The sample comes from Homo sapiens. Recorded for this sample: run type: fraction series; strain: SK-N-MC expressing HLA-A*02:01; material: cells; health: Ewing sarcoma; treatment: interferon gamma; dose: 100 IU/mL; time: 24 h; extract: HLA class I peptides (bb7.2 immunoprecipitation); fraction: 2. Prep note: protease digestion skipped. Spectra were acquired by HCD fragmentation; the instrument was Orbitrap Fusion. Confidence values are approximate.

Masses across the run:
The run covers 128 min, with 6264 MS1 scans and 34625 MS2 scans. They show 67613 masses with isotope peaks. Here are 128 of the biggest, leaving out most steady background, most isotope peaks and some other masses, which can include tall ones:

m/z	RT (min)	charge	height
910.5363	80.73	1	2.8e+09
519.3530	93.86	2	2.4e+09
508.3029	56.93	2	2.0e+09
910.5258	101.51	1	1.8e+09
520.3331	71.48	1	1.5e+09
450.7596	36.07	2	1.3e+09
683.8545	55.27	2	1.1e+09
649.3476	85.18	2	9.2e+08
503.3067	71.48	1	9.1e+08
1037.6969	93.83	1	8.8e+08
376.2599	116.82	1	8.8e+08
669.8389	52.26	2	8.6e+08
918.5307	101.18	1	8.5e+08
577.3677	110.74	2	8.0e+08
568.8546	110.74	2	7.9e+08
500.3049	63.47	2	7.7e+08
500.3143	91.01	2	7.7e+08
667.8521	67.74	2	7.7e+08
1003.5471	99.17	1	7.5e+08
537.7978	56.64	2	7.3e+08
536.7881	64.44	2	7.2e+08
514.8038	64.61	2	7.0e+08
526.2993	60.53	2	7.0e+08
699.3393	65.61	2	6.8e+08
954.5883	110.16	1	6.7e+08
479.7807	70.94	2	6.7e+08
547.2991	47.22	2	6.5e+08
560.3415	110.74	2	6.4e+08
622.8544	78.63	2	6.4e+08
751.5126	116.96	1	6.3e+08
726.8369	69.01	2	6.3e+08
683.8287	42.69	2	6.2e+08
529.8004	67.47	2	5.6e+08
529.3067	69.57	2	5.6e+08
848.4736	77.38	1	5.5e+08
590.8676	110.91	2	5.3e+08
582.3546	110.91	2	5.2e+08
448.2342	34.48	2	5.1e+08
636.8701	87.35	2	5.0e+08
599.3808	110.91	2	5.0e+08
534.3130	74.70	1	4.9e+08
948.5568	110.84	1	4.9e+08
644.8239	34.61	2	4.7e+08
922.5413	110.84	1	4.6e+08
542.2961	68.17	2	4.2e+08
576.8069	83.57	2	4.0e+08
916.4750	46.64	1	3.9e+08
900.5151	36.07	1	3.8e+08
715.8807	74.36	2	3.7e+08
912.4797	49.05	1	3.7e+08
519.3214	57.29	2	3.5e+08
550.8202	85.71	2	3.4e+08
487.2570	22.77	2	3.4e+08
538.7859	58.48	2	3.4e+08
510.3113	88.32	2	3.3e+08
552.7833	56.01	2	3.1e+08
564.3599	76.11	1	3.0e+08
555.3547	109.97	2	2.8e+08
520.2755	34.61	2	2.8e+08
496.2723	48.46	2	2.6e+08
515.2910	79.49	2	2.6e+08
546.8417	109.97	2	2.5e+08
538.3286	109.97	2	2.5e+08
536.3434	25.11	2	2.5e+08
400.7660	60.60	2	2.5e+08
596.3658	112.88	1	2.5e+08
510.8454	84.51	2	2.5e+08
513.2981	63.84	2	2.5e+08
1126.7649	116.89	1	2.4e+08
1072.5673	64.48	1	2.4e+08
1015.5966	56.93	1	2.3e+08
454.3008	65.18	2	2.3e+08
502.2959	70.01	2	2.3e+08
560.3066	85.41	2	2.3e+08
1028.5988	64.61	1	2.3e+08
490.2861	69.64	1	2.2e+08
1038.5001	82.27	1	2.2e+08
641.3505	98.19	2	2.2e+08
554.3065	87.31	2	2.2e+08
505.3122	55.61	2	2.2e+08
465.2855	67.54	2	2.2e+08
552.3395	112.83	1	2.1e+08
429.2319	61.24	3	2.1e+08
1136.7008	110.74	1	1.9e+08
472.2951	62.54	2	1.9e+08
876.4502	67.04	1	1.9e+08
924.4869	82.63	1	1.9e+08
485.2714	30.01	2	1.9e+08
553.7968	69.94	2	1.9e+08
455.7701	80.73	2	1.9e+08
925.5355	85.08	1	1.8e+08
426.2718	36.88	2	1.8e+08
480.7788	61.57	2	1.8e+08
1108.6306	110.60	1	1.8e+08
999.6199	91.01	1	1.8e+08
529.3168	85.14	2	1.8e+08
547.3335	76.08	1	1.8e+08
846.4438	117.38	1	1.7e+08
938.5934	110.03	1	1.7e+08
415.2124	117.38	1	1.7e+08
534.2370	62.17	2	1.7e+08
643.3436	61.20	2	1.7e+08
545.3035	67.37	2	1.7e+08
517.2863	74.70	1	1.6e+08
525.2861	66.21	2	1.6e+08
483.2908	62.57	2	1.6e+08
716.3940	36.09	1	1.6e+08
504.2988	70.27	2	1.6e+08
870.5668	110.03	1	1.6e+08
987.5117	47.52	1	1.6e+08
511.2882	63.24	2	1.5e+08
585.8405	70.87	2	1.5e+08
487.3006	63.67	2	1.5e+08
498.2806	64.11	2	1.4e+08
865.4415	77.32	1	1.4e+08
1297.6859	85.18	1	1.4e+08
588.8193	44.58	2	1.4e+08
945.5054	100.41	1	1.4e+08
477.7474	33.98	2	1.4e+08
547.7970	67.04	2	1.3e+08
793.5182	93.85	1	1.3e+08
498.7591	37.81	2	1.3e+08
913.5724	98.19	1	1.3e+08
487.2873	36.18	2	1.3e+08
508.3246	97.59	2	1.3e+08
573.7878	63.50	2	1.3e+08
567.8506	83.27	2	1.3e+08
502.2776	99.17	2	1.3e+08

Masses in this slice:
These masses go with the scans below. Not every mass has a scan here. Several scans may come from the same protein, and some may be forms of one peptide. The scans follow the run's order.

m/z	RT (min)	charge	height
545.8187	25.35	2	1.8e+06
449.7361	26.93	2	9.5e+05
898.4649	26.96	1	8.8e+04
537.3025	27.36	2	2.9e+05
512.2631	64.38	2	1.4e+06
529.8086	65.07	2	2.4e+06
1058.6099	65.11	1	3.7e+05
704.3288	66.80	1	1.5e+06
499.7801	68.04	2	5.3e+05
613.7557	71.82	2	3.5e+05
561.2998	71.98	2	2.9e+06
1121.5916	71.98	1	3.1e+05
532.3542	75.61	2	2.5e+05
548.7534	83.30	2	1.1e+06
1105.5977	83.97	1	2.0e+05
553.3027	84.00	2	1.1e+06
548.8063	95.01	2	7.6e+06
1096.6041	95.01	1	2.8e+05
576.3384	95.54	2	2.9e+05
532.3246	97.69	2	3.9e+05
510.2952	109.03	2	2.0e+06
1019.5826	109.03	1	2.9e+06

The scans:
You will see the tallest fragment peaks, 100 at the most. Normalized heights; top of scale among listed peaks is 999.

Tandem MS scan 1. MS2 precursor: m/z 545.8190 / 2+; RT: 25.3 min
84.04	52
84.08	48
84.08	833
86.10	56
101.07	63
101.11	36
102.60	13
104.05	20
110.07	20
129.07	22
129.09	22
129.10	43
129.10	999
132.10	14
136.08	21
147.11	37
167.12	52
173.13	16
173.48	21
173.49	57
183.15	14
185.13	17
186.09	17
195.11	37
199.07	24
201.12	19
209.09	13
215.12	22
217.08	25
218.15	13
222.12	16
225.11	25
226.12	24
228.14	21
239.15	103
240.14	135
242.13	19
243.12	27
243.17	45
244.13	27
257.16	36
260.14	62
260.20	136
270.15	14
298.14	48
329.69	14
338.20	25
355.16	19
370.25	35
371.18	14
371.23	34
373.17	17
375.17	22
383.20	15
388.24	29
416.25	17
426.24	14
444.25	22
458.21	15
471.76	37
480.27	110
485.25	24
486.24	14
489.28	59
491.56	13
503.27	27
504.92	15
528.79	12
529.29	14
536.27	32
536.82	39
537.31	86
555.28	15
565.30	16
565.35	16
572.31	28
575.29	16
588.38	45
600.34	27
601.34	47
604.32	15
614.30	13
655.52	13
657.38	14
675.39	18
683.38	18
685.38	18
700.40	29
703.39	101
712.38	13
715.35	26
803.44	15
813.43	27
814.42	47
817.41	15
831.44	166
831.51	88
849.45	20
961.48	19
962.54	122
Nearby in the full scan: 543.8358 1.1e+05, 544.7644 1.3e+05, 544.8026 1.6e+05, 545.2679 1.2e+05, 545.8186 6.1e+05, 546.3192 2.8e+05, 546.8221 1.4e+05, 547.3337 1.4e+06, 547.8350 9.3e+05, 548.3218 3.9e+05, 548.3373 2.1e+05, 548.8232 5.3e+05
Rank 1: KMKDTVQKL
Confidence: near certain
From: Kinetochore protein Nuf2 (NUF2, Q9BZD4)
Labelled peaks: 84.08 is imm K-NH3 | 831.44 is b7+ | 260.20 is y2+ | 962.54 is y8+ | 480.27 is b8++ | 703.39 is b6+ | 831.51 is y7+ | 537.31 is parent-NH3++ | 101.07 is imm Q | 260.14 is b2+ | 86.10 is imm L/I | 84.04 is imm Q-NH3 | 814.42 is b7-NH3+ | 243.17 is y2-NH3+ | 588.38 is y5+ | 536.82 is parent-H2O++ | 471.76 is b8-NH3++ | 101.11 is a1+ | 370.25 is y3-H2O+ | 371.23 is y3-NH3+ | 388.24 is b3+ | 503.27 is b4+ | 813.43 is b7-H2O+ | 243.12 is b2-NH3+ | 485.25 is b4-H2O+ | 375.17 is internal MKD | 444.25 is internal KDTV | 104.05 is imm M | 242.13 is b2-H2O+ | 675.39 is a6+ | 685.38 is b6-H2O+ | 416.25 is y7++ | 604.32 is b5+ | 486.24 is b4-NH3+ | 132.10 is y1+

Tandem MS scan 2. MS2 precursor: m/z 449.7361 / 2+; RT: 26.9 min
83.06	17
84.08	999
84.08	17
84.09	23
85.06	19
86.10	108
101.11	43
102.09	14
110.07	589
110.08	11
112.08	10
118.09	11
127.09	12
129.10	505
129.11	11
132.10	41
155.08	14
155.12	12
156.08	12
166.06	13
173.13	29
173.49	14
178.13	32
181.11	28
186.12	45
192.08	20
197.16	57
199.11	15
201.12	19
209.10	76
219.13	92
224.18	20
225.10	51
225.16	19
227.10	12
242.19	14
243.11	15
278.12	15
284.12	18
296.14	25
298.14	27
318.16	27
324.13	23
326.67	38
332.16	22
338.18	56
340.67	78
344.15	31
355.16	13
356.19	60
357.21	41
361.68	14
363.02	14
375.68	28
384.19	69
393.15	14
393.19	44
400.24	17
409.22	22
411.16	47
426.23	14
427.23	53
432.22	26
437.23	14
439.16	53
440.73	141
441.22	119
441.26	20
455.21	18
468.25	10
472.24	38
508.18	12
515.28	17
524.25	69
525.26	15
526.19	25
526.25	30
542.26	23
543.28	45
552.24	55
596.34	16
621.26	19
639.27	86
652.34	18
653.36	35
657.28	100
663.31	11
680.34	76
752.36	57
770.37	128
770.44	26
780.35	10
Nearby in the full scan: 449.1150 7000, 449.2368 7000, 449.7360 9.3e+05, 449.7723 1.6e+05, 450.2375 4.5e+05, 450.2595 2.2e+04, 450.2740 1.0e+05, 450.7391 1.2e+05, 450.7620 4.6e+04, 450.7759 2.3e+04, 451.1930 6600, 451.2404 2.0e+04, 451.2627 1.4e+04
Rank 1: KLDDAHSL
Confidence: near certain
From: Zinc finger CCCH domain-containing protein 13 (ZC3H13, Q5T200)
Labelled peaks: 84.08 is imm K-NH3 | 110.07 is imm H | 440.73 is parent-H2O++ | 770.37 is y7+ | 441.22 is parent-NH3++ | 86.10 is imm L/I | 657.28 is y6+ | 219.13 is y2+ | 639.27 is y6-H2O+ | 340.67 is b6++ | 680.34 is b6+ | 209.10 is internal AH | 384.19 is b7++ | 524.25 is y5-H2O+ | 356.19 is y3+ | 752.36 is y7-H2O+ | 338.18 is y3-H2O+ | 427.23 is y4+ | 439.16 is internal DDAH | 225.10 is internal HS | 411.16 is internal DAHS | 543.28 is b5+ | 101.11 is a1+ | 357.21 is b3+ | 132.10 is y1+ | 472.24 is b4+ | 344.15 is internal LDD | 526.25 is b5-NH3+ | 375.68 is b7-NH3++ | 181.11 is internal AH-CO | 296.14 is internal AHS | 542.26 is y5+ | 324.13 is internal DAH | 332.16 is b6-NH3++ | 409.22 is y4-H2O+ | 224.18 is b2-H2O+ | 225.16 is b2-NH3+ | 201.12 is y2-H2O+ | 652.34 is a6+ | 455.21 is b4-NH3+ | 515.28 is a5+ | 278.12 is internal AHS-H2O | 242.19 is b2+ | 663.31 is b6-NH3+

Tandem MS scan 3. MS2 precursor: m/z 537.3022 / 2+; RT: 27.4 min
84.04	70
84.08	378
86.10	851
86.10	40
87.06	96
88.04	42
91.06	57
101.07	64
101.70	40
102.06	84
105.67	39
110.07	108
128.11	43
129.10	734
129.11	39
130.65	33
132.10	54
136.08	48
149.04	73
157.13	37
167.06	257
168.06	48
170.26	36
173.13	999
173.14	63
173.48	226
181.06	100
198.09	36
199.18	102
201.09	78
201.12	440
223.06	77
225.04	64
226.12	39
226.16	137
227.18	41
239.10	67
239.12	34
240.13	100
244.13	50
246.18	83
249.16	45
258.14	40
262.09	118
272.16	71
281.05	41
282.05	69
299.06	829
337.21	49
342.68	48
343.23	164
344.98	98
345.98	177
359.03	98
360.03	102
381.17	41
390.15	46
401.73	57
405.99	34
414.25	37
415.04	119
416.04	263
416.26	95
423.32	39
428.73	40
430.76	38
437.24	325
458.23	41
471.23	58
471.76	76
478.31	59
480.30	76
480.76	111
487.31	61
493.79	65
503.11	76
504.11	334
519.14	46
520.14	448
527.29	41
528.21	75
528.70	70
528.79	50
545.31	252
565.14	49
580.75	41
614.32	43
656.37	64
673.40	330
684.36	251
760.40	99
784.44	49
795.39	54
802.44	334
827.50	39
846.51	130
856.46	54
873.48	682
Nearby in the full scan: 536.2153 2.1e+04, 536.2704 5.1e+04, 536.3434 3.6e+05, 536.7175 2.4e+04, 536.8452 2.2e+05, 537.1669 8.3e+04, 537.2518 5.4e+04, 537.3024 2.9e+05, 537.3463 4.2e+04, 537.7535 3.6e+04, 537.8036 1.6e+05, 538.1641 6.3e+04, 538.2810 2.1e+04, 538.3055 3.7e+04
Rank 1: SLAEKERQL
Confidence: near certain
From: Transcription factor SOX-6 (SOX6, P35712) (or a close relative)
Labelled peaks: 173.13 is a2+ | 86.10 is imm L/I | 873.48 is y7+ | 201.12 is b2+ | 84.08 is imm K-NH3 | 802.44 is y6+ | 673.40 is y5+ | 437.24 is y7++ | 545.31 is y4+ | 416.26 is y3+ | 102.06 is imm E | 471.76 is b8++ | 272.16 is b3+ | 84.04 is imm E-H2O | 493.79 is y8++ | 656.37 is y5-NH3+ | 101.07 is imm Q | 401.73 is y6++ | 856.46 is y7-NH3+ | 132.10 is y1+ | 528.79 is parent-NH3++ | 337.21 is y5++ | 784.44 is y6-H2O+ | 527.29 is y4-H2O+ | 458.23 is internal AEKE | 428.73 is y7-NH3++ | 414.25 is internal KER

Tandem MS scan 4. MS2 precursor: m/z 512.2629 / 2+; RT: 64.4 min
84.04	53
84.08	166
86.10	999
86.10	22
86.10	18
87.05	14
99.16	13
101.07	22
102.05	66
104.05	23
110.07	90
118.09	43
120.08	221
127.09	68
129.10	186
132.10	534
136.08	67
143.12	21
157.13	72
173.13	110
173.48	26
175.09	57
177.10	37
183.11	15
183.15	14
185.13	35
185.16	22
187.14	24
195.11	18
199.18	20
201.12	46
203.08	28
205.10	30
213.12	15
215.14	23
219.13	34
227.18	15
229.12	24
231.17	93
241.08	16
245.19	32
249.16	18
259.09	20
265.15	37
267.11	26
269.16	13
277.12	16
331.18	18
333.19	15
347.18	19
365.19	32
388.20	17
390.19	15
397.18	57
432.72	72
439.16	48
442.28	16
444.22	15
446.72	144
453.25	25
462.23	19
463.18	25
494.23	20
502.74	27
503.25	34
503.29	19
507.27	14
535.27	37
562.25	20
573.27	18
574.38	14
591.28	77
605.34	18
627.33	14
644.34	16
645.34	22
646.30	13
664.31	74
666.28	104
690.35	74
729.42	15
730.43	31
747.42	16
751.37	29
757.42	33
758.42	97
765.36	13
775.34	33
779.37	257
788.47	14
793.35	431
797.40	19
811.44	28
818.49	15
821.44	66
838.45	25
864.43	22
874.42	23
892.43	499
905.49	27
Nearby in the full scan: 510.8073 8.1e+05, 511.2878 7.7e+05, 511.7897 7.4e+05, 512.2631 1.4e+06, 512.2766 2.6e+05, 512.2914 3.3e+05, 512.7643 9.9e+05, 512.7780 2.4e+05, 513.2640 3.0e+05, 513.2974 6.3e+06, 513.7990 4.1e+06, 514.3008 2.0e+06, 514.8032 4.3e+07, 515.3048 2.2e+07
Rank 1: AMKGFEEVI
Confidence: near certain
From: Mitochondrial import receptor subunit TOM70 (TOMM70, O94826)
Labelled peaks: 86.10 is imm L/I | 132.10 is y1+ | 892.43 is b8+ | 793.35 is b7+ | 120.08 is imm F | 84.08 is imm K-NH3 | 446.72 is b8++ | 231.17 is y2+ | 664.31 is b6+ | 821.44 is y7+ | 102.05 is imm E | 175.09 is a2+ | 397.18 is b7++ | 84.04 is imm E-H2O | 201.12 is internal EV-CO | 177.10 is internal GF-CO | 535.27 is b5+ | 775.34 is b7-H2O+ | 205.10 is internal GF | 203.08 is b2+ | 463.18 is internal GFEE | 229.12 is internal EV | 874.42 is b8-H2O+ | 104.05 is imm M | 864.43 is a8+ | 259.09 is internal EE | 462.23 is internal KGFE | 331.18 is b3+ | 388.20 is b4+ | 241.08 is internal EE-H2O | 277.12 is internal FE | 333.19 is internal KGF | 507.27 is a5+ | 765.36 is a7+ | 646.30 is b6-H2O+

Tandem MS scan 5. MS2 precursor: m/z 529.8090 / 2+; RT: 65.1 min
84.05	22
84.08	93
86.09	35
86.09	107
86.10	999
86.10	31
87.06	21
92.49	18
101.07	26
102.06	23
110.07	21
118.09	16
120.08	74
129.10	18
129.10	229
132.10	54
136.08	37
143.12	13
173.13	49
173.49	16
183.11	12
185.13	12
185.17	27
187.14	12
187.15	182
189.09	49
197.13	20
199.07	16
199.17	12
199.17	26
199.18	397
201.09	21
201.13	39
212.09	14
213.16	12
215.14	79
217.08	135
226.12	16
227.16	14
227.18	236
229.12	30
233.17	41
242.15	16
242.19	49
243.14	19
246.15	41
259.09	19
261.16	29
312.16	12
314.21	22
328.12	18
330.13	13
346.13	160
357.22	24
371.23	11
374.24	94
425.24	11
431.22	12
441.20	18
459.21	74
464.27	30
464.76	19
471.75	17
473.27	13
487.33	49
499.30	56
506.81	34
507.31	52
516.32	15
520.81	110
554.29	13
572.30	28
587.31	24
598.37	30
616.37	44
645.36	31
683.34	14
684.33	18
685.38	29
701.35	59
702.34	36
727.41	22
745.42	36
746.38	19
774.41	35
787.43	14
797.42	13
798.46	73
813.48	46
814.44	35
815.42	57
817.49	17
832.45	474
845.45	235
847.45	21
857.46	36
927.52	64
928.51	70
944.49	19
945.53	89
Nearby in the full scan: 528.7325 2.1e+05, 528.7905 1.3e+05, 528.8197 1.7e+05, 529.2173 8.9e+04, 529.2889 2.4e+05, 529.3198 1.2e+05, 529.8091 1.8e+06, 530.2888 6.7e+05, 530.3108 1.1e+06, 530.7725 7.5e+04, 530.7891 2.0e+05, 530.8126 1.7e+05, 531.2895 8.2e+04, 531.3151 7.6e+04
Rank 1: ILSEELKNL
Confidence: near certain
From: Ribonuclease P protein subunit p40 (RPP40, O75818)
Labelled peaks: 86.10 is imm L/I | 832.45 is y7+ | 199.18 is a2+ | 227.18 is b2+ | 346.13 is internal SEE | 217.08 is internal SE | 520.81 is parent-H2O++ | 374.24 is y3+ | 84.08 is imm K-NH3 | 945.53 is y8+ | 215.14 is internal EL-CO | 459.21 is internal LSEE | 928.51 is y8-NH3+ | 927.52 is b8+ | 815.42 is y7-NH3+ | 132.10 is y1+ | 487.33 is y4+ | 189.09 is internal SE-CO | 242.19 is internal LK | 173.13 is internal LS-CO | 813.48 is b7+ | 616.37 is y5+ | 246.15 is y2+ | 201.13 is internal LS | 745.42 is y6+ | 814.44 is y7-H2O+ | 464.27 is b8++ | 229.12 is y2-NH3+ | 685.38 is b6+ | 572.30 is b5+ | 357.22 is y3-NH3+ | 102.06 is imm E | 84.05 is imm E-H2O | 314.21 is b3+ | 87.06 is imm N | 243.14 is internal EL | 464.76 is y8-NH3++ | 259.09 is internal EE | 328.12 is internal SEE-H2O | 199.07 is internal SE-H2O | 473.27 is y8++ | 554.29 is b5-H2O+ | 183.11 is internal LS-H2O | 371.23 is internal ELK | 425.24 is b4-H2O+

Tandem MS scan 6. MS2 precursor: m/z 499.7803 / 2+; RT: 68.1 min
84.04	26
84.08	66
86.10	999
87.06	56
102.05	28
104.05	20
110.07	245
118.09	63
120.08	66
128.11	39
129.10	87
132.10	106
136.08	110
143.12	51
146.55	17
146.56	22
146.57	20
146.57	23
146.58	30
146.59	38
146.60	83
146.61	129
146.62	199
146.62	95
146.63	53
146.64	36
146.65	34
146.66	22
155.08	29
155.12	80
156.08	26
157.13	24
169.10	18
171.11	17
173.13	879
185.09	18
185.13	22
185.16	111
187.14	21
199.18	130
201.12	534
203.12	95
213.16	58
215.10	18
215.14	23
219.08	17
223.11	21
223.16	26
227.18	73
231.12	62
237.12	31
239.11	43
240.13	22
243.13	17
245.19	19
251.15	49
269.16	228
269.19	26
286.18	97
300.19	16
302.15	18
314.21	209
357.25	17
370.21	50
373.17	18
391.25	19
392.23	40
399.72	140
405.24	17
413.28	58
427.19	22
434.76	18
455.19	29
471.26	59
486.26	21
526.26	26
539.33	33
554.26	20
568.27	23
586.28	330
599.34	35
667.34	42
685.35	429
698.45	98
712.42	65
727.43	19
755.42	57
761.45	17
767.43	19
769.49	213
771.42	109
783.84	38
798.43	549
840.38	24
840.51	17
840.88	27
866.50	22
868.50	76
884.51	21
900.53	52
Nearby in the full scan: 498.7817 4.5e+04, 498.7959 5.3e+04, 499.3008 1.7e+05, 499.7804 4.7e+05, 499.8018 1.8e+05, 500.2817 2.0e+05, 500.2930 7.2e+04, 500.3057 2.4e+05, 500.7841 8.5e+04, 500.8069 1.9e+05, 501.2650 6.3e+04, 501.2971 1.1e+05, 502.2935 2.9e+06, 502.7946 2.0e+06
Rank 1: SLLVDTTHL
Confidence: near certain
From: Sentrin-specific protease 7 (SENP7, Q9BQF6)
Labelled peaks: 86.10 is imm L/I | 173.13 is a2+ | 798.43 is y7+ | 201.12 is b2+ | 685.35 is y6+ | 586.28 is y5+ | 110.07 is imm H | 269.16 is y2+ | 314.21 is b3+ | 399.72 is y7++ | 199.18 is internal LL-CO | 185.16 is internal LV-CO | 132.10 is y1+ | 227.18 is internal LL | 471.26 is y4+ | 213.16 is internal LV | 413.28 is b4+ | 370.21 is y3+ | 251.15 is y2-H2O+ | 239.11 is internal TH | 667.34 is y6-H2O+ | 455.19 is internal DTTH | 568.27 is y5-H2O+ | 215.10 is internal VD

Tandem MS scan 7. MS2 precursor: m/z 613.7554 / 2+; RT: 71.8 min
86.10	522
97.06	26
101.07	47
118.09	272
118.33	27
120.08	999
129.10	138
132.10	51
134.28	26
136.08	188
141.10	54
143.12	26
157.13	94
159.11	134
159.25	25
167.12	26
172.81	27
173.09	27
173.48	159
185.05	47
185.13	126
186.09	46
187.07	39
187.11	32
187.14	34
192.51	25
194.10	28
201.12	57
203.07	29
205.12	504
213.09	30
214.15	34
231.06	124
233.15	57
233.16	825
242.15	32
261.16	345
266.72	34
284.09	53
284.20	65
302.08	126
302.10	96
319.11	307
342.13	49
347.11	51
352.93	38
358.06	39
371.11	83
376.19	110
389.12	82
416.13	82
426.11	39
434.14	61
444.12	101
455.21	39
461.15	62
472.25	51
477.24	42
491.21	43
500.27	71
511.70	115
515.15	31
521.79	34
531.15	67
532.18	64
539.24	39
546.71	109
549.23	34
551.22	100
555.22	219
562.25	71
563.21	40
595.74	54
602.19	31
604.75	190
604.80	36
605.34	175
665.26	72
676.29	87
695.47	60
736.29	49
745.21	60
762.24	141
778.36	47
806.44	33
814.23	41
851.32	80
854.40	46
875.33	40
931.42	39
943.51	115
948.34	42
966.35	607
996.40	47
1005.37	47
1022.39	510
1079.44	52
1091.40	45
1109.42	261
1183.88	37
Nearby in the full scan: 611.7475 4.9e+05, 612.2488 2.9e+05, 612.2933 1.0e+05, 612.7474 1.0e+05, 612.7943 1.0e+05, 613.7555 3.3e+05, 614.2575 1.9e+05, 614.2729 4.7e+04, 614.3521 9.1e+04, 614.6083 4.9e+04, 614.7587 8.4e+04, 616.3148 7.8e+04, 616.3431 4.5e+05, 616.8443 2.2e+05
Rank 1: FIDDM(ox)NMPEV
Confidence: long shot
Competing matches: FIDDMNM(ox)PEV, long shot
Positional isomers that this scan does not fully resolve.
From: Dynein axonemal heavy chain 17 (DNAH17, Q9UFH2) (or a close relative), if the peptide is right
Labelled peaks for the leading candidate: 120.08 is imm F | 233.16 is a2+ | 966.35 is y8+ | 86.10 is imm L/I | 261.16 is b2+ | 118.09 is y1+ | 1109.42 is b9+ | 604.75 is parent-H2O++ | 231.06 is internal DD | 376.19 is b3+ | 851.32 is y7+ | 1079.44 is y9+ | 736.29 is y6+ | 1091.40 is b9-H2O+ | 491.21 is b4+ | 948.34 is y8-H2O+ | 203.07 is internal DD-CO

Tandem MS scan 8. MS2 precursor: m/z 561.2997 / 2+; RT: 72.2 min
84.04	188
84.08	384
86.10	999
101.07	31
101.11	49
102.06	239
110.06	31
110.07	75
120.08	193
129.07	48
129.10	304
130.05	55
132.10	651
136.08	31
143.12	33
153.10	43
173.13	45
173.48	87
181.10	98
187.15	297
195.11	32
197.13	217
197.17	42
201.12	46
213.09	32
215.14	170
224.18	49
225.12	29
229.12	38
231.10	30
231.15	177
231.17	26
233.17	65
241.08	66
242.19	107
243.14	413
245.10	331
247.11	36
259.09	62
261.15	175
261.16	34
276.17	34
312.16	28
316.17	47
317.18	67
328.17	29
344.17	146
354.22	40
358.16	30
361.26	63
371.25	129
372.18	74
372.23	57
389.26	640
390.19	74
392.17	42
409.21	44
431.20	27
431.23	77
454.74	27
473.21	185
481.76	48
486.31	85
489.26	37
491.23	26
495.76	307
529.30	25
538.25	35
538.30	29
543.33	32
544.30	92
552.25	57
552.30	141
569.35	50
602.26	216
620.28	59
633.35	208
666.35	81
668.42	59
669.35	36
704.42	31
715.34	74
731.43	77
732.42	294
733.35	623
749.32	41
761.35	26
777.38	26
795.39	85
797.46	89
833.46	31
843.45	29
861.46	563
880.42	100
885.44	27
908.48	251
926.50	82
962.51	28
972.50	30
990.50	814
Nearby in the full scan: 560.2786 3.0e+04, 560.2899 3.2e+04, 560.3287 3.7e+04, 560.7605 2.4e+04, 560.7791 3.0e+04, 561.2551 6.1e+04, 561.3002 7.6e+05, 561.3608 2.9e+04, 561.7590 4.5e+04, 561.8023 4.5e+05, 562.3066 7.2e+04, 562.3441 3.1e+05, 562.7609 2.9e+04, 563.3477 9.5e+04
Rank 1: KLFPM(ox)VEEI
Confidence: near certain
From: High affinity cGMP-specific 3',5'-cyclic phosphodiesterase 9A (PDE9A, O76083)
Labelled peaks: 86.10 is imm L/I | 990.50 is b8+ | 132.10 is y1+ | 389.26 is b3+ | 733.35 is y6+ | 861.46 is b7+ | 243.14 is y2-H2O+ | 84.08 is imm K-NH3 | 245.10 is internal PM(ox) | 495.76 is b8++ | 732.42 is b6+ | 102.06 is imm E | 602.26 is internal PM(ox)VEE | 633.35 is b5+ | 120.08 is imm F | 84.04 is imm E-H2O | 473.21 is internal PM(ox)VE | 261.15 is y2+ | 344.17 is internal PM(ox)V | 552.30 is parent-H2O++ | 371.25 is b3-H2O+ | 242.19 is b2+ | 880.42 is y7+ | 797.46 is b7-CH4SO+ | 486.31 is b4+ | 926.50 is b8-CH4SO+ | 431.23 is b7++ | 390.19 is y3+ | 372.18 is y3-H2O+ | 715.34 is y6-H2O+ | 317.18 is b5++ | 241.08 is internal EE-H2O | 233.17 is internal LF-CO | 361.26 is a3+ | 259.09 is internal EE | 668.42 is b6-CH4SO+ | 372.23 is b3-NH3+ | 569.35 is b5-CH4SO+ | 101.11 is a1+ | 224.18 is b2-H2O+ | 201.12 is internal VE-CO | 392.17 is internal FPM(ox) | 229.12 is internal VE | 489.26 is y4+ | 669.35 is y6-CH4SO+ | 247.11 is internal M(ox)V | 261.16 is internal LF | 833.46 is a7+ | 704.42 is a6+ | 358.16 is internal VEE | 231.10 is internal EE-CO | 972.50 is b8-H2O+ | 843.45 is b7-H2O+ | 962.51 is a8+ | 491.23 is internal FPM(ox)V | 529.30 is parent-CH4SO++

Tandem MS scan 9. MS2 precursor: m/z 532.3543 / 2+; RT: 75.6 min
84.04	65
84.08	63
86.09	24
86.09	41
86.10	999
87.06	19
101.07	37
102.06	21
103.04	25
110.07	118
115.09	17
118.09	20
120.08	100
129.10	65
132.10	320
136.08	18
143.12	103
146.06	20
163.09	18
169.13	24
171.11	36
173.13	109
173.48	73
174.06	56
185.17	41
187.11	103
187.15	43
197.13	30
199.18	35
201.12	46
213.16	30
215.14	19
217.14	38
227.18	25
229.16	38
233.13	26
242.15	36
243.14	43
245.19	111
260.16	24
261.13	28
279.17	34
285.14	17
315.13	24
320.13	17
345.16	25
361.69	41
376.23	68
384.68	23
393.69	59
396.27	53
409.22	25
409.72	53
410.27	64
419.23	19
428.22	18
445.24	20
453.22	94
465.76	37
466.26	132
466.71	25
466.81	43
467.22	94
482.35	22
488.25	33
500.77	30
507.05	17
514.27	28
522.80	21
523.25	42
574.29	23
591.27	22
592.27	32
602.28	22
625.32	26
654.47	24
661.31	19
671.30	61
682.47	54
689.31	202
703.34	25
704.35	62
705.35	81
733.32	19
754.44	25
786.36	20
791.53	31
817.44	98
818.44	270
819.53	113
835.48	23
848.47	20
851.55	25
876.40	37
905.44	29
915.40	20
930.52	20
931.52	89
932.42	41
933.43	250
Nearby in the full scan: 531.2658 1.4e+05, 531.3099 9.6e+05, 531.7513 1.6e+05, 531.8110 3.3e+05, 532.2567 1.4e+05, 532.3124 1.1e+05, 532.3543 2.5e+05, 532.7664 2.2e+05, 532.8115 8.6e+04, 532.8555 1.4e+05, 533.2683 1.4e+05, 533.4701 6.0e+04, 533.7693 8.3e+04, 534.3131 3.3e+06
Rank 1: VLIRLSHLL
Confidence: near certain
From: FAST kinase domain-containing protein 4 (TBRG4, Q969Z0)
Labelled peaks: 86.10 is imm L/I | 132.10 is y1+ | 110.07 is imm H | 819.53 is b7+ | 245.19 is y2+ | 410.27 is b7++ | 682.47 is b6+ | 466.81 is b8++ | 185.17 is a2+ | 791.53 is a7+ | 213.16 is b2+ | 851.55 is y7+ | 227.18 is y2-H2O+ | 654.47 is a6+ | 482.35 is b4+
Further peaks fit a co-eluting peptide: M(ox)LFHGSPFI (2+, m/z 532.77): 261.13 is b2+ | 279.17 is y2+ | 376.23 is y3+ | 602.28 is b5+ | 689.31 is b6+ | 786.36 is b7+ | 933.43 is b8+

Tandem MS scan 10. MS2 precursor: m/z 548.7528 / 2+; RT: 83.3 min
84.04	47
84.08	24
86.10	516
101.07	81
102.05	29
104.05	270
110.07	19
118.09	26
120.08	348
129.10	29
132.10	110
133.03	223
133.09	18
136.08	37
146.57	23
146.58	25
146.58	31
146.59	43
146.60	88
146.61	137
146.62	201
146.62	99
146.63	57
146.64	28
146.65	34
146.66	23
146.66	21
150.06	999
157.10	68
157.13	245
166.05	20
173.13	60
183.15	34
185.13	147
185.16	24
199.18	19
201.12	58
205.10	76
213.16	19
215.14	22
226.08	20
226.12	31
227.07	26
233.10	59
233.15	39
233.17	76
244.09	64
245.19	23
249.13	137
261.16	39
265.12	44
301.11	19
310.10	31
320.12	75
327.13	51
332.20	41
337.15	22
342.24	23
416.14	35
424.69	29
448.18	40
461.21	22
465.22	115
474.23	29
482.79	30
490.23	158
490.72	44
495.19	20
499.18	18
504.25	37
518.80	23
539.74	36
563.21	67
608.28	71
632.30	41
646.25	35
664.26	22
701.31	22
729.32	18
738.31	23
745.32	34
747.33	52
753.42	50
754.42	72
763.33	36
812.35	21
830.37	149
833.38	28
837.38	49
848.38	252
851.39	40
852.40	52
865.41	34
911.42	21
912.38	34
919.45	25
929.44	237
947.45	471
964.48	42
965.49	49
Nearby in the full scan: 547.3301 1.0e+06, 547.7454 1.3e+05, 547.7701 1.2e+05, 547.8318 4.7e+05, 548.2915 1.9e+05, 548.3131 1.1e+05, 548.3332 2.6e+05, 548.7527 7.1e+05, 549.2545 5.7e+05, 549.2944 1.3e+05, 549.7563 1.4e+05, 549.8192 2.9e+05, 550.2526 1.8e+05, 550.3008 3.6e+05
Rank 1: ALFGDQDTVM
Confidence: near certain
From: Transcription factor SOX-6 (SOX6, P35712)
Labelled peaks: 150.06 is y1+ | 86.10 is imm L/I | 947.45 is b9+ | 120.08 is imm F | 104.05 is imm M | 848.38 is b8+ | 157.13 is a2+ | 929.44 is b9-H2O+ | 830.37 is b8-H2O+ | 185.13 is b2+ | 249.13 is y2+ | 101.07 is imm Q | 233.17 is internal LF-CO | 320.12 is internal FGD | 244.09 is internal DQ | 173.13 is internal TV-CO | 201.12 is internal TV | 747.33 is b7+ | 84.04 is imm Q-NH3 | 632.30 is b6+ | 332.20 is b3+ | 448.18 is internal FGDQ | 261.16 is internal LF | 504.25 is b5+ | 539.74 is parent-H2O++ | 416.14 is internal GDQD | 912.38 is y8+ | 919.45 is a9+ | 301.11 is internal GDQ | 729.32 is b7-H2O+
Further peaks fit a co-eluting peptide: TMIDFPQM(ox)V (2+, m/z 549.25): 118.09 is y1+ | 233.10 is b2+ | 265.12 is y2+ | 461.21 is b4+ | 490.23 is y4+ | 608.28 is b5+ | 833.38 is b7+ | 865.41 is y7+

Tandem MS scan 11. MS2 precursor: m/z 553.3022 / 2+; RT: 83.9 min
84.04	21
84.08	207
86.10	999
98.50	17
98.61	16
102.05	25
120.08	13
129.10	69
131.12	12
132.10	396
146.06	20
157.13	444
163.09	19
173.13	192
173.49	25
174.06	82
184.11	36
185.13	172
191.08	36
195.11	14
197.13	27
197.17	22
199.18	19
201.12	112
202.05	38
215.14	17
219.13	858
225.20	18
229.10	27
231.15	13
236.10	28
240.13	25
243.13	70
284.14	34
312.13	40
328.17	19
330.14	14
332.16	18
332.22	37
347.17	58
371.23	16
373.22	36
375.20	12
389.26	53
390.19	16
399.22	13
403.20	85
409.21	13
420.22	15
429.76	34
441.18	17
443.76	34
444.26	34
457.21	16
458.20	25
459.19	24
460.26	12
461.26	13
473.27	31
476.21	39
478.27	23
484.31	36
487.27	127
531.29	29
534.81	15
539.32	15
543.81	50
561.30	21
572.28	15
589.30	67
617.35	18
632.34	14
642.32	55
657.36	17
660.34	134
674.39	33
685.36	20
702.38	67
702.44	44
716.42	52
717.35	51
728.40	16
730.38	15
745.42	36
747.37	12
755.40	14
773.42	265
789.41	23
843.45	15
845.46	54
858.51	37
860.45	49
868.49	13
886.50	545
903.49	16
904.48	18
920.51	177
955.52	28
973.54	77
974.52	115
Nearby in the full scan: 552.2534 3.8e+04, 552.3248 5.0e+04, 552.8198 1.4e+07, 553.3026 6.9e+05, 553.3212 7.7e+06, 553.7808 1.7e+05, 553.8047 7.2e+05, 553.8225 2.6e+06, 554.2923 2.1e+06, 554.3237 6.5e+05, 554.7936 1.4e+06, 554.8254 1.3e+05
Against scan 8, the neutral mass is about 16.00 Da lighter. Shared peaks include that scan's b3+, y1+ and y3+. Shifted by that mass: scan 8's b5+ to 617.35, b6+ to 716.42, b7+ to 845.46, y6+ to 717.35.
Rank 1: KLFPMVEEI
Confidence: very likely
From: High affinity cGMP-specific 3',5'-cyclic phosphodiesterase 9A (PDE9A, O76083)
Labelled peaks: 86.10 is imm L/I | 132.10 is y1+ | 84.08 is imm K-NH3 | 243.13 is y2-H2O+ | 845.46 is b7+ | 389.26 is b3+ | 716.42 is b6+ | 717.35 is y6+ | 102.05 is imm E | 84.04 is imm E-H2O | 328.17 is internal PMV | 617.35 is b5+ | 457.21 is internal PMVE | 390.19 is y3+ | 120.08 is imm F

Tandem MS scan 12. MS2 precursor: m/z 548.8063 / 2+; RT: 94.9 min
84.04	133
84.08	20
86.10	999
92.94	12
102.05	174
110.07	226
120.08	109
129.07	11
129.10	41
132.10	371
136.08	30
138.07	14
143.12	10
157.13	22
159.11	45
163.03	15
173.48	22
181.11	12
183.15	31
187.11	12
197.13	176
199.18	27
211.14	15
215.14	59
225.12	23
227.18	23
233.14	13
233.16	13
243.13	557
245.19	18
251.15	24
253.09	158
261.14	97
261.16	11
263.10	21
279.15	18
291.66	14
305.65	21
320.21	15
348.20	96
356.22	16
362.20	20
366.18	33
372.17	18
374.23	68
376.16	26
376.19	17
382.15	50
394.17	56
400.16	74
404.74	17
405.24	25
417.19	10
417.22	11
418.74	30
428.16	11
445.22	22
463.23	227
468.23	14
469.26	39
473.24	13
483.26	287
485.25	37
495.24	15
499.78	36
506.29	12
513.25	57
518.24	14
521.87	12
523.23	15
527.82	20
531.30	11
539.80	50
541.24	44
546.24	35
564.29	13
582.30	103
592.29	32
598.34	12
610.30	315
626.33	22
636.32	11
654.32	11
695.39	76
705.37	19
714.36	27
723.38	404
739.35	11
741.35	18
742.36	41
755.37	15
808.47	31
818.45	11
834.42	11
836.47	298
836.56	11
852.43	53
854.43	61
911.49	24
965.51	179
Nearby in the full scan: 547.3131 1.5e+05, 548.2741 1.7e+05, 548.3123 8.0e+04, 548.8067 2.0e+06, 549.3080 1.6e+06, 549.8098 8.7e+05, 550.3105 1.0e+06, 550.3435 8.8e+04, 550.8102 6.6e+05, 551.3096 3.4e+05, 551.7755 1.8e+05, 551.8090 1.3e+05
Rank 1: PLHDFILEL
Confidence: near certain
From: 5'-3' exoribonuclease 2 (XRN2, Q9H0D6)
Labelled peaks: 86.10 is imm L/I | 243.13 is y2-H2O+ | 723.38 is b6+ | 132.10 is y1+ | 610.30 is b5+ | 836.47 is b7+ | 483.26 is b8++ | 463.23 is b4+ | 110.07 is imm H | 965.51 is b8+ | 102.05 is imm E | 253.09 is internal HD | 84.04 is imm E-H2O | 120.08 is imm F | 582.30 is a5+ | 261.14 is y2+ | 348.20 is b3+ | 695.39 is a6+ | 400.16 is internal HDF | 374.23 is y3+ | 513.25 is internal LHDF | 539.80 is parent-H2O++ | 366.18 is internal LHD | 592.29 is b5-H2O+ | 808.47 is a7+ | 183.15 is a2+ | 418.74 is b7++ | 199.18 is internal IL-CO | 251.15 is internal LH | 227.18 is internal IL | 445.22 is b4-H2O+ | 263.10 is internal DF | 305.65 is b5++ | 362.20 is b6++ | 705.37 is b6-H2O+ | 376.19 is internal DFI | 356.22 is y3-H2O+ | 211.14 is b2+ | 320.21 is a3+ | 233.16 is internal FI-CO | 261.16 is internal FI | 818.45 is b7-H2O+

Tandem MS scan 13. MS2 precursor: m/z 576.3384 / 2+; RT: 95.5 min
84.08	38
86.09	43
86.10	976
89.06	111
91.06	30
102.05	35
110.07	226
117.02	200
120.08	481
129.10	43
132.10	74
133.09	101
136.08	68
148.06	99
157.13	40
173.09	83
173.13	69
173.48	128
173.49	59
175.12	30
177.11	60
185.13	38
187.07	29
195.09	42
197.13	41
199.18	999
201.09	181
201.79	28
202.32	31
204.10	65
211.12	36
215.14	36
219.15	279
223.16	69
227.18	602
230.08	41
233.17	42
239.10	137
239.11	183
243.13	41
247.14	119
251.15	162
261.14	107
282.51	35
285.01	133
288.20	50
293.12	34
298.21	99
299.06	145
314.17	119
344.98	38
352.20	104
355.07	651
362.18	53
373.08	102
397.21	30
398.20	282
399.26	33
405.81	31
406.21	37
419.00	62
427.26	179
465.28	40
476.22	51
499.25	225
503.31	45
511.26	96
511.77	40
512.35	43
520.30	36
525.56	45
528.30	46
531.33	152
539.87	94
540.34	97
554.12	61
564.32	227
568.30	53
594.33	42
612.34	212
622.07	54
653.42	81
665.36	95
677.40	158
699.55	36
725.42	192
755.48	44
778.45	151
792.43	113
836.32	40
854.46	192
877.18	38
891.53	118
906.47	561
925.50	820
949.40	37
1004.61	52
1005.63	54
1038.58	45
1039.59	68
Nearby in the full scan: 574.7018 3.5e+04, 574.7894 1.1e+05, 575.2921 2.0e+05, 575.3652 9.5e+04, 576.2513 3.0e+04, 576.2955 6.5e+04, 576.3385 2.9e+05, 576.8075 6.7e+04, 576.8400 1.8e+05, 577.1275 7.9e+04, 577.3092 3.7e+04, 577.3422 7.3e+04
Rank 1: LLAELLTHLE
Confidence: near certain
From: FAST kinase domain-containing protein 4 (TBRG4, Q969Z0)
Labelled peaks: 199.18 is a2+ | 86.10 is imm L/I | 925.50 is y8+ | 227.18 is b2+ | 398.20 is y3+ | 110.07 is imm H | 499.25 is y4+ | 612.34 is y5+ | 725.42 is y6+ | 854.46 is y7+ | 239.11 is internal TH | 201.09 is internal AE | 427.26 is b4+ | 251.15 is internal HL | 314.17 is internal LAE | 891.53 is b8+ | 261.14 is y2+ | 352.20 is internal LTH | 148.06 is y1+ | 298.21 is b3+ | 540.34 is b5+ | 173.09 is internal AE-CO | 653.42 is b6+ | 223.16 is internal HL-CO | 1004.61 is b9+ | 1038.58 is y9+ | 512.35 is a5+ | 594.33 is y5-H2O+ | 197.13 is internal LT-H2O | 243.13 is y2-H2O+ | 157.13 is internal LA-CO | 465.28 is internal LLTH | 185.13 is internal LA | 211.12 is internal TH-CO | 215.14 is internal LT | 102.05 is imm E | 399.26 is a4+

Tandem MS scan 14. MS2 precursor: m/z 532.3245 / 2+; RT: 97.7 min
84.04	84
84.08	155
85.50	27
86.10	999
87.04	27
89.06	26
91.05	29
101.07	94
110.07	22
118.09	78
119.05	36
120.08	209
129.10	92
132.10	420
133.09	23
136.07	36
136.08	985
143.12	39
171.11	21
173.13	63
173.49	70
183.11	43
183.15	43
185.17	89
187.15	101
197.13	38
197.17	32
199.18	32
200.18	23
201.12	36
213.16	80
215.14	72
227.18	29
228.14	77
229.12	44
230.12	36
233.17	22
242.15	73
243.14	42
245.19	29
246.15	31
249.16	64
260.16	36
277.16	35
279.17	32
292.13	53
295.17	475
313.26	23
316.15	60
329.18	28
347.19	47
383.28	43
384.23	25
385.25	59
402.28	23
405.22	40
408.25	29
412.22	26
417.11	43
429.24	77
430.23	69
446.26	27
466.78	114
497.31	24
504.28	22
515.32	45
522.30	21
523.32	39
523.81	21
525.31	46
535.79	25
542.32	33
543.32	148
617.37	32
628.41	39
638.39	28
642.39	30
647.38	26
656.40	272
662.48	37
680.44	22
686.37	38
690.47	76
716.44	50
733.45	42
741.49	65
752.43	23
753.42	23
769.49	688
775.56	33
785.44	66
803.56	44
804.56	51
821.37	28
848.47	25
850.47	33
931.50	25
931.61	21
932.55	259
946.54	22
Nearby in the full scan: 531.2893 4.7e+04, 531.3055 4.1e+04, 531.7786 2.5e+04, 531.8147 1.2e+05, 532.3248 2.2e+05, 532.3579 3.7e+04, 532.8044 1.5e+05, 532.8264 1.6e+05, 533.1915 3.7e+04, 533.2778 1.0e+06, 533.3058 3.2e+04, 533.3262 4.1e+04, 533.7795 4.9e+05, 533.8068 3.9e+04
Rank 1: TVIQTILYL
Confidence: very likely
From: Dynein axonemal heavy chain 17 (DNAH17, Q9UFH2)
Labelled peaks: 86.10 is imm L/I | 136.08 is imm Y | 769.49 is b7+ | 295.17 is y2+ | 132.10 is y1+ | 656.40 is b6+ | 932.55 is b8+ | 543.32 is b5+ | 101.07 is imm Q | 185.17 is internal VI-CO | 84.04 is imm Q-NH3 | 213.16 is internal VI | 242.15 is internal IQ | 741.49 is a7+ | 173.13 is a2+ | 525.31 is b5-H2O+ | 183.11 is b2-H2O+ | 523.32 is parent-H2O++ | 628.41 is a6+ | 201.12 is b2+ | 230.12 is internal QT | 277.16 is y2-H2O+ | 199.18 is internal IL-CO | 408.25 is y3+ | 227.18 is internal IL | 638.39 is b6-H2O+ | 523.81 is parent-NH3++
Further peaks fit a co-eluting peptide: TLNTIVQYL (2+, m/z 532.80): 215.14 is b2+ | 329.18 is b3+ | 430.23 is b4+ | 522.30 is y4+ | 642.39 is b6+ | 850.47 is y7+

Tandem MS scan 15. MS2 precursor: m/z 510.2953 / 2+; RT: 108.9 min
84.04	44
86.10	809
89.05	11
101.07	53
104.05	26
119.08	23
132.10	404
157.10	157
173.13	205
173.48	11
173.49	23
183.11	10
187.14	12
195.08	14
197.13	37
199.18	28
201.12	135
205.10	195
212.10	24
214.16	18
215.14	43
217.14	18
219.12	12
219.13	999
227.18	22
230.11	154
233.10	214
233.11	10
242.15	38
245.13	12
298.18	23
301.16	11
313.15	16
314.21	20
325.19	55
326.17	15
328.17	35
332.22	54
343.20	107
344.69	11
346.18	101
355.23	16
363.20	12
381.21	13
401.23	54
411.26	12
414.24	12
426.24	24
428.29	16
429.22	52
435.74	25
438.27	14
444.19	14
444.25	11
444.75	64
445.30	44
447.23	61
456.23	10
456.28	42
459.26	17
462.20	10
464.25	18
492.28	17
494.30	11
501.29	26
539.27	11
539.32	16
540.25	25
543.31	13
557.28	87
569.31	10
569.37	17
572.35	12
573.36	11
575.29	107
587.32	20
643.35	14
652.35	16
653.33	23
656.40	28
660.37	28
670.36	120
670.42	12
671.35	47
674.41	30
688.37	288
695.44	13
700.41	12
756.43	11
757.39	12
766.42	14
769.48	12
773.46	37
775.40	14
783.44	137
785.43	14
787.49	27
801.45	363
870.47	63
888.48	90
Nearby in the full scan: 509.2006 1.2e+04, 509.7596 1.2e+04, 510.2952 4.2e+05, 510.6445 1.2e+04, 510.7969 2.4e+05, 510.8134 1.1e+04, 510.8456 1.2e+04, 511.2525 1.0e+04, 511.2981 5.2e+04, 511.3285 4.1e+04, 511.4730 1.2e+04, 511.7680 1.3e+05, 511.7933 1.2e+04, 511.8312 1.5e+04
Rank 1: TMITQLISL
Confidence: near certain
From: Transcription factor SOX-6 (SOX6, P35712)
Labelled peaks: 219.13 is y2+ | 86.10 is imm L/I | 132.10 is y1+ | 801.45 is b7+ | 688.37 is b6+ | 233.10 is b2+ | 205.10 is a2+ | 230.11 is internal TQ | 783.44 is b7-H2O+ | 201.12 is y2-H2O+ | 670.36 is b6-H2O+ | 343.20 is internal ITQ | 575.29 is b5+ | 346.18 is b3+ | 888.48 is b8+ | 557.28 is b5-H2O+ | 870.47 is b8-H2O+ | 447.23 is b4+ | 325.19 is internal ITQ-H2O | 332.22 is y3+ | 101.07 is imm Q | 429.22 is b4-H2O+ | 84.04 is imm Q-NH3 | 445.30 is y4+ | 215.14 is internal IT | 456.28 is internal ITQL | 242.15 is internal QL | 197.13 is internal IT-H2O | 773.46 is a7+ | 328.17 is b3-H2O+ | 674.41 is y6+ | 660.37 is a6+ | 656.40 is y6-H2O+ | 199.18 is internal LI-CO | 787.49 is y7+ | 501.29 is parent-H2O++ | 104.05 is imm M | 212.10 is internal TQ-H2O | 227.18 is internal LI | 314.21 is y3-H2O+ | 214.16 is internal QL-CO | 217.14 is internal MI-CO | 355.23 is internal QLI | 769.48 is y7-H2O+ | 187.14 is internal IT-CO | 245.13 is internal MI | 573.36 is y5+

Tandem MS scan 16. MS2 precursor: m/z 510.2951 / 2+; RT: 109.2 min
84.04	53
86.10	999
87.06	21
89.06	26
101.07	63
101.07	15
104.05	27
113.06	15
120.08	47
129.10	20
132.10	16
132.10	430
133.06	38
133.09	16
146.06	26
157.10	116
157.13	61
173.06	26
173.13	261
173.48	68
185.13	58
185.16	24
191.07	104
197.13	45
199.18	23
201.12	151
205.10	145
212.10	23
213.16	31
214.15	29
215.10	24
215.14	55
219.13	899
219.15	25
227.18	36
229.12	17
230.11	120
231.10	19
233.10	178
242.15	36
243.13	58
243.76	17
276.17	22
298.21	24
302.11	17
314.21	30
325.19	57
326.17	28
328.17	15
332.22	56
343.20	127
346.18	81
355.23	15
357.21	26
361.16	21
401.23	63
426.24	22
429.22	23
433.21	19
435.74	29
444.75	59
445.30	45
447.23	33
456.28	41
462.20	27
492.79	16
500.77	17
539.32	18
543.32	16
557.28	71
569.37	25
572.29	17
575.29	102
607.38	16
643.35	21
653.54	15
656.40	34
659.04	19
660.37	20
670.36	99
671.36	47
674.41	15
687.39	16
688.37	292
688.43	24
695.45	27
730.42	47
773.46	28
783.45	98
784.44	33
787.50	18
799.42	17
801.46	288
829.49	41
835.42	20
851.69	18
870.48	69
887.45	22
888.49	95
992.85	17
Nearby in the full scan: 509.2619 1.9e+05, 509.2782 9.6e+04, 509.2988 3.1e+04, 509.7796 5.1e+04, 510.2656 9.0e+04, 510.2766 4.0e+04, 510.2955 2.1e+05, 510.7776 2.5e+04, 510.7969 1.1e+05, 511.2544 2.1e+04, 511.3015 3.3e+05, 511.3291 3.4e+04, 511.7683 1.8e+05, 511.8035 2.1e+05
The same precursor as scan 15 and at about the same time. Shared peaks include that scan's b7+, b8+, y1+, y2+, y3+, y4+, y6+ and y7+.
Rank 1: TMITQLISL
Confidence: near certain
From: Transcription factor SOX-6 (SOX6, P35712)
Labelled peaks: 86.10 is imm L/I | 219.13 is y2+ | 132.10 is y1+ | 688.37 is b6+ | 801.46 is b7+ | 233.10 is b2+ | 201.12 is y2-H2O+ | 205.10 is a2+ | 343.20 is internal ITQ | 230.11 is internal TQ | 575.29 is b5+ | 670.36 is b6-H2O+ | 783.45 is b7-H2O+ | 888.49 is b8+ | 346.18 is b3+ | 557.28 is b5-H2O+ | 870.48 is b8-H2O+ | 101.07 is imm Q | 325.19 is internal ITQ-H2O | 332.22 is y3+ | 215.14 is internal IT | 84.04 is imm Q-NH3 | 197.13 is internal IT-H2O | 445.30 is y4+ | 456.28 is internal ITQL | 227.18 is internal LI | 242.15 is internal QL | 656.40 is y6-H2O+ | 447.23 is b4+ | 314.21 is y3-H2O+ | 214.15 is internal QL-CO | 773.46 is a7+ | 104.05 is imm M | 199.18 is internal LI-CO | 212.10 is internal TQ-H2O | 429.22 is b4-H2O+ | 660.37 is a6+ | 787.50 is y7+ | 328.17 is b3-H2O+ | 674.41 is y6+ | 355.23 is internal QLI

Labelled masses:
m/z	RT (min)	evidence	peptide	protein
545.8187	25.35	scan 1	KMKDTVQKL	NUF2
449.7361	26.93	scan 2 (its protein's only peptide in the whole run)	KLDDAHSL	ZC3H13 (rests on one peptide)
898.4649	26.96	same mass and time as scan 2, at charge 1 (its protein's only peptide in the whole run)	KLDDAHSL	ZC3H13 (rests on one peptide)
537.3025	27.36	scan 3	SLAEKERQL	SOX6 (or a close relative)
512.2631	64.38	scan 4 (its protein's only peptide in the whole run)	AMKGFEEVI	TOMM70 (rests on one peptide)
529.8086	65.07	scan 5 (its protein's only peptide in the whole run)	ILSEELKNL	RPP40 (rests on one peptide)
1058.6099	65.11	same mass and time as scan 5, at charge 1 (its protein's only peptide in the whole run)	ILSEELKNL	RPP40 (rests on one peptide)
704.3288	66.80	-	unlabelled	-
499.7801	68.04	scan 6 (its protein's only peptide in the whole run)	SLLVDTTHL	SENP7 (rests on one peptide)
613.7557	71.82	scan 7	FIDDM(ox)NMPEV (only a guess)	DNAH17 (or a close relative), if the peptide is right
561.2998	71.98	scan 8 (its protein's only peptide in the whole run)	KLFPM(ox)VEEI	PDE9A (rests on one peptide)
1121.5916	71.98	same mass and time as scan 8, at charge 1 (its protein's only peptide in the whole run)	KLFPM(ox)VEEI	PDE9A (rests on one peptide)
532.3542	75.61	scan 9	VLIRLSHLL	TBRG4
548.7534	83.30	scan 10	ALFGDQDTVM	SOX6
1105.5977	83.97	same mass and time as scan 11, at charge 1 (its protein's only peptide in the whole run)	KLFPMVEEI	PDE9A (rests on one peptide)
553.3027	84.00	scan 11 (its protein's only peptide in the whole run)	KLFPMVEEI	PDE9A (rests on one peptide)
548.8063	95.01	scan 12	PLHDFILEL	XRN2
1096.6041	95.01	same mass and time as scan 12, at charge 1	PLHDFILEL	XRN2
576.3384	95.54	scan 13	LLAELLTHLE	TBRG4
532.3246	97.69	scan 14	TVIQTILYL	DNAH17
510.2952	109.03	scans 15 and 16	TMITQLISL	SOX6
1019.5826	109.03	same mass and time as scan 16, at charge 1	TMITQLISL	SOX6

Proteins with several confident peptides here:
- Scans 3, 10, 15 and 16: 3 peptides of Transcription factor SOX-6 (SOX6, P35712). These scans cover residues 183-191, 193-201 and 488-497 of its 828 residues. 1 of the peptides could also come from a close relative.
- Scans 9 and 13: 2 peptides of FAST kinase domain-containing protein 4 (TBRG4, Q969Z0). These scans cover residues 103-111 and 203-212 of its 631 residues.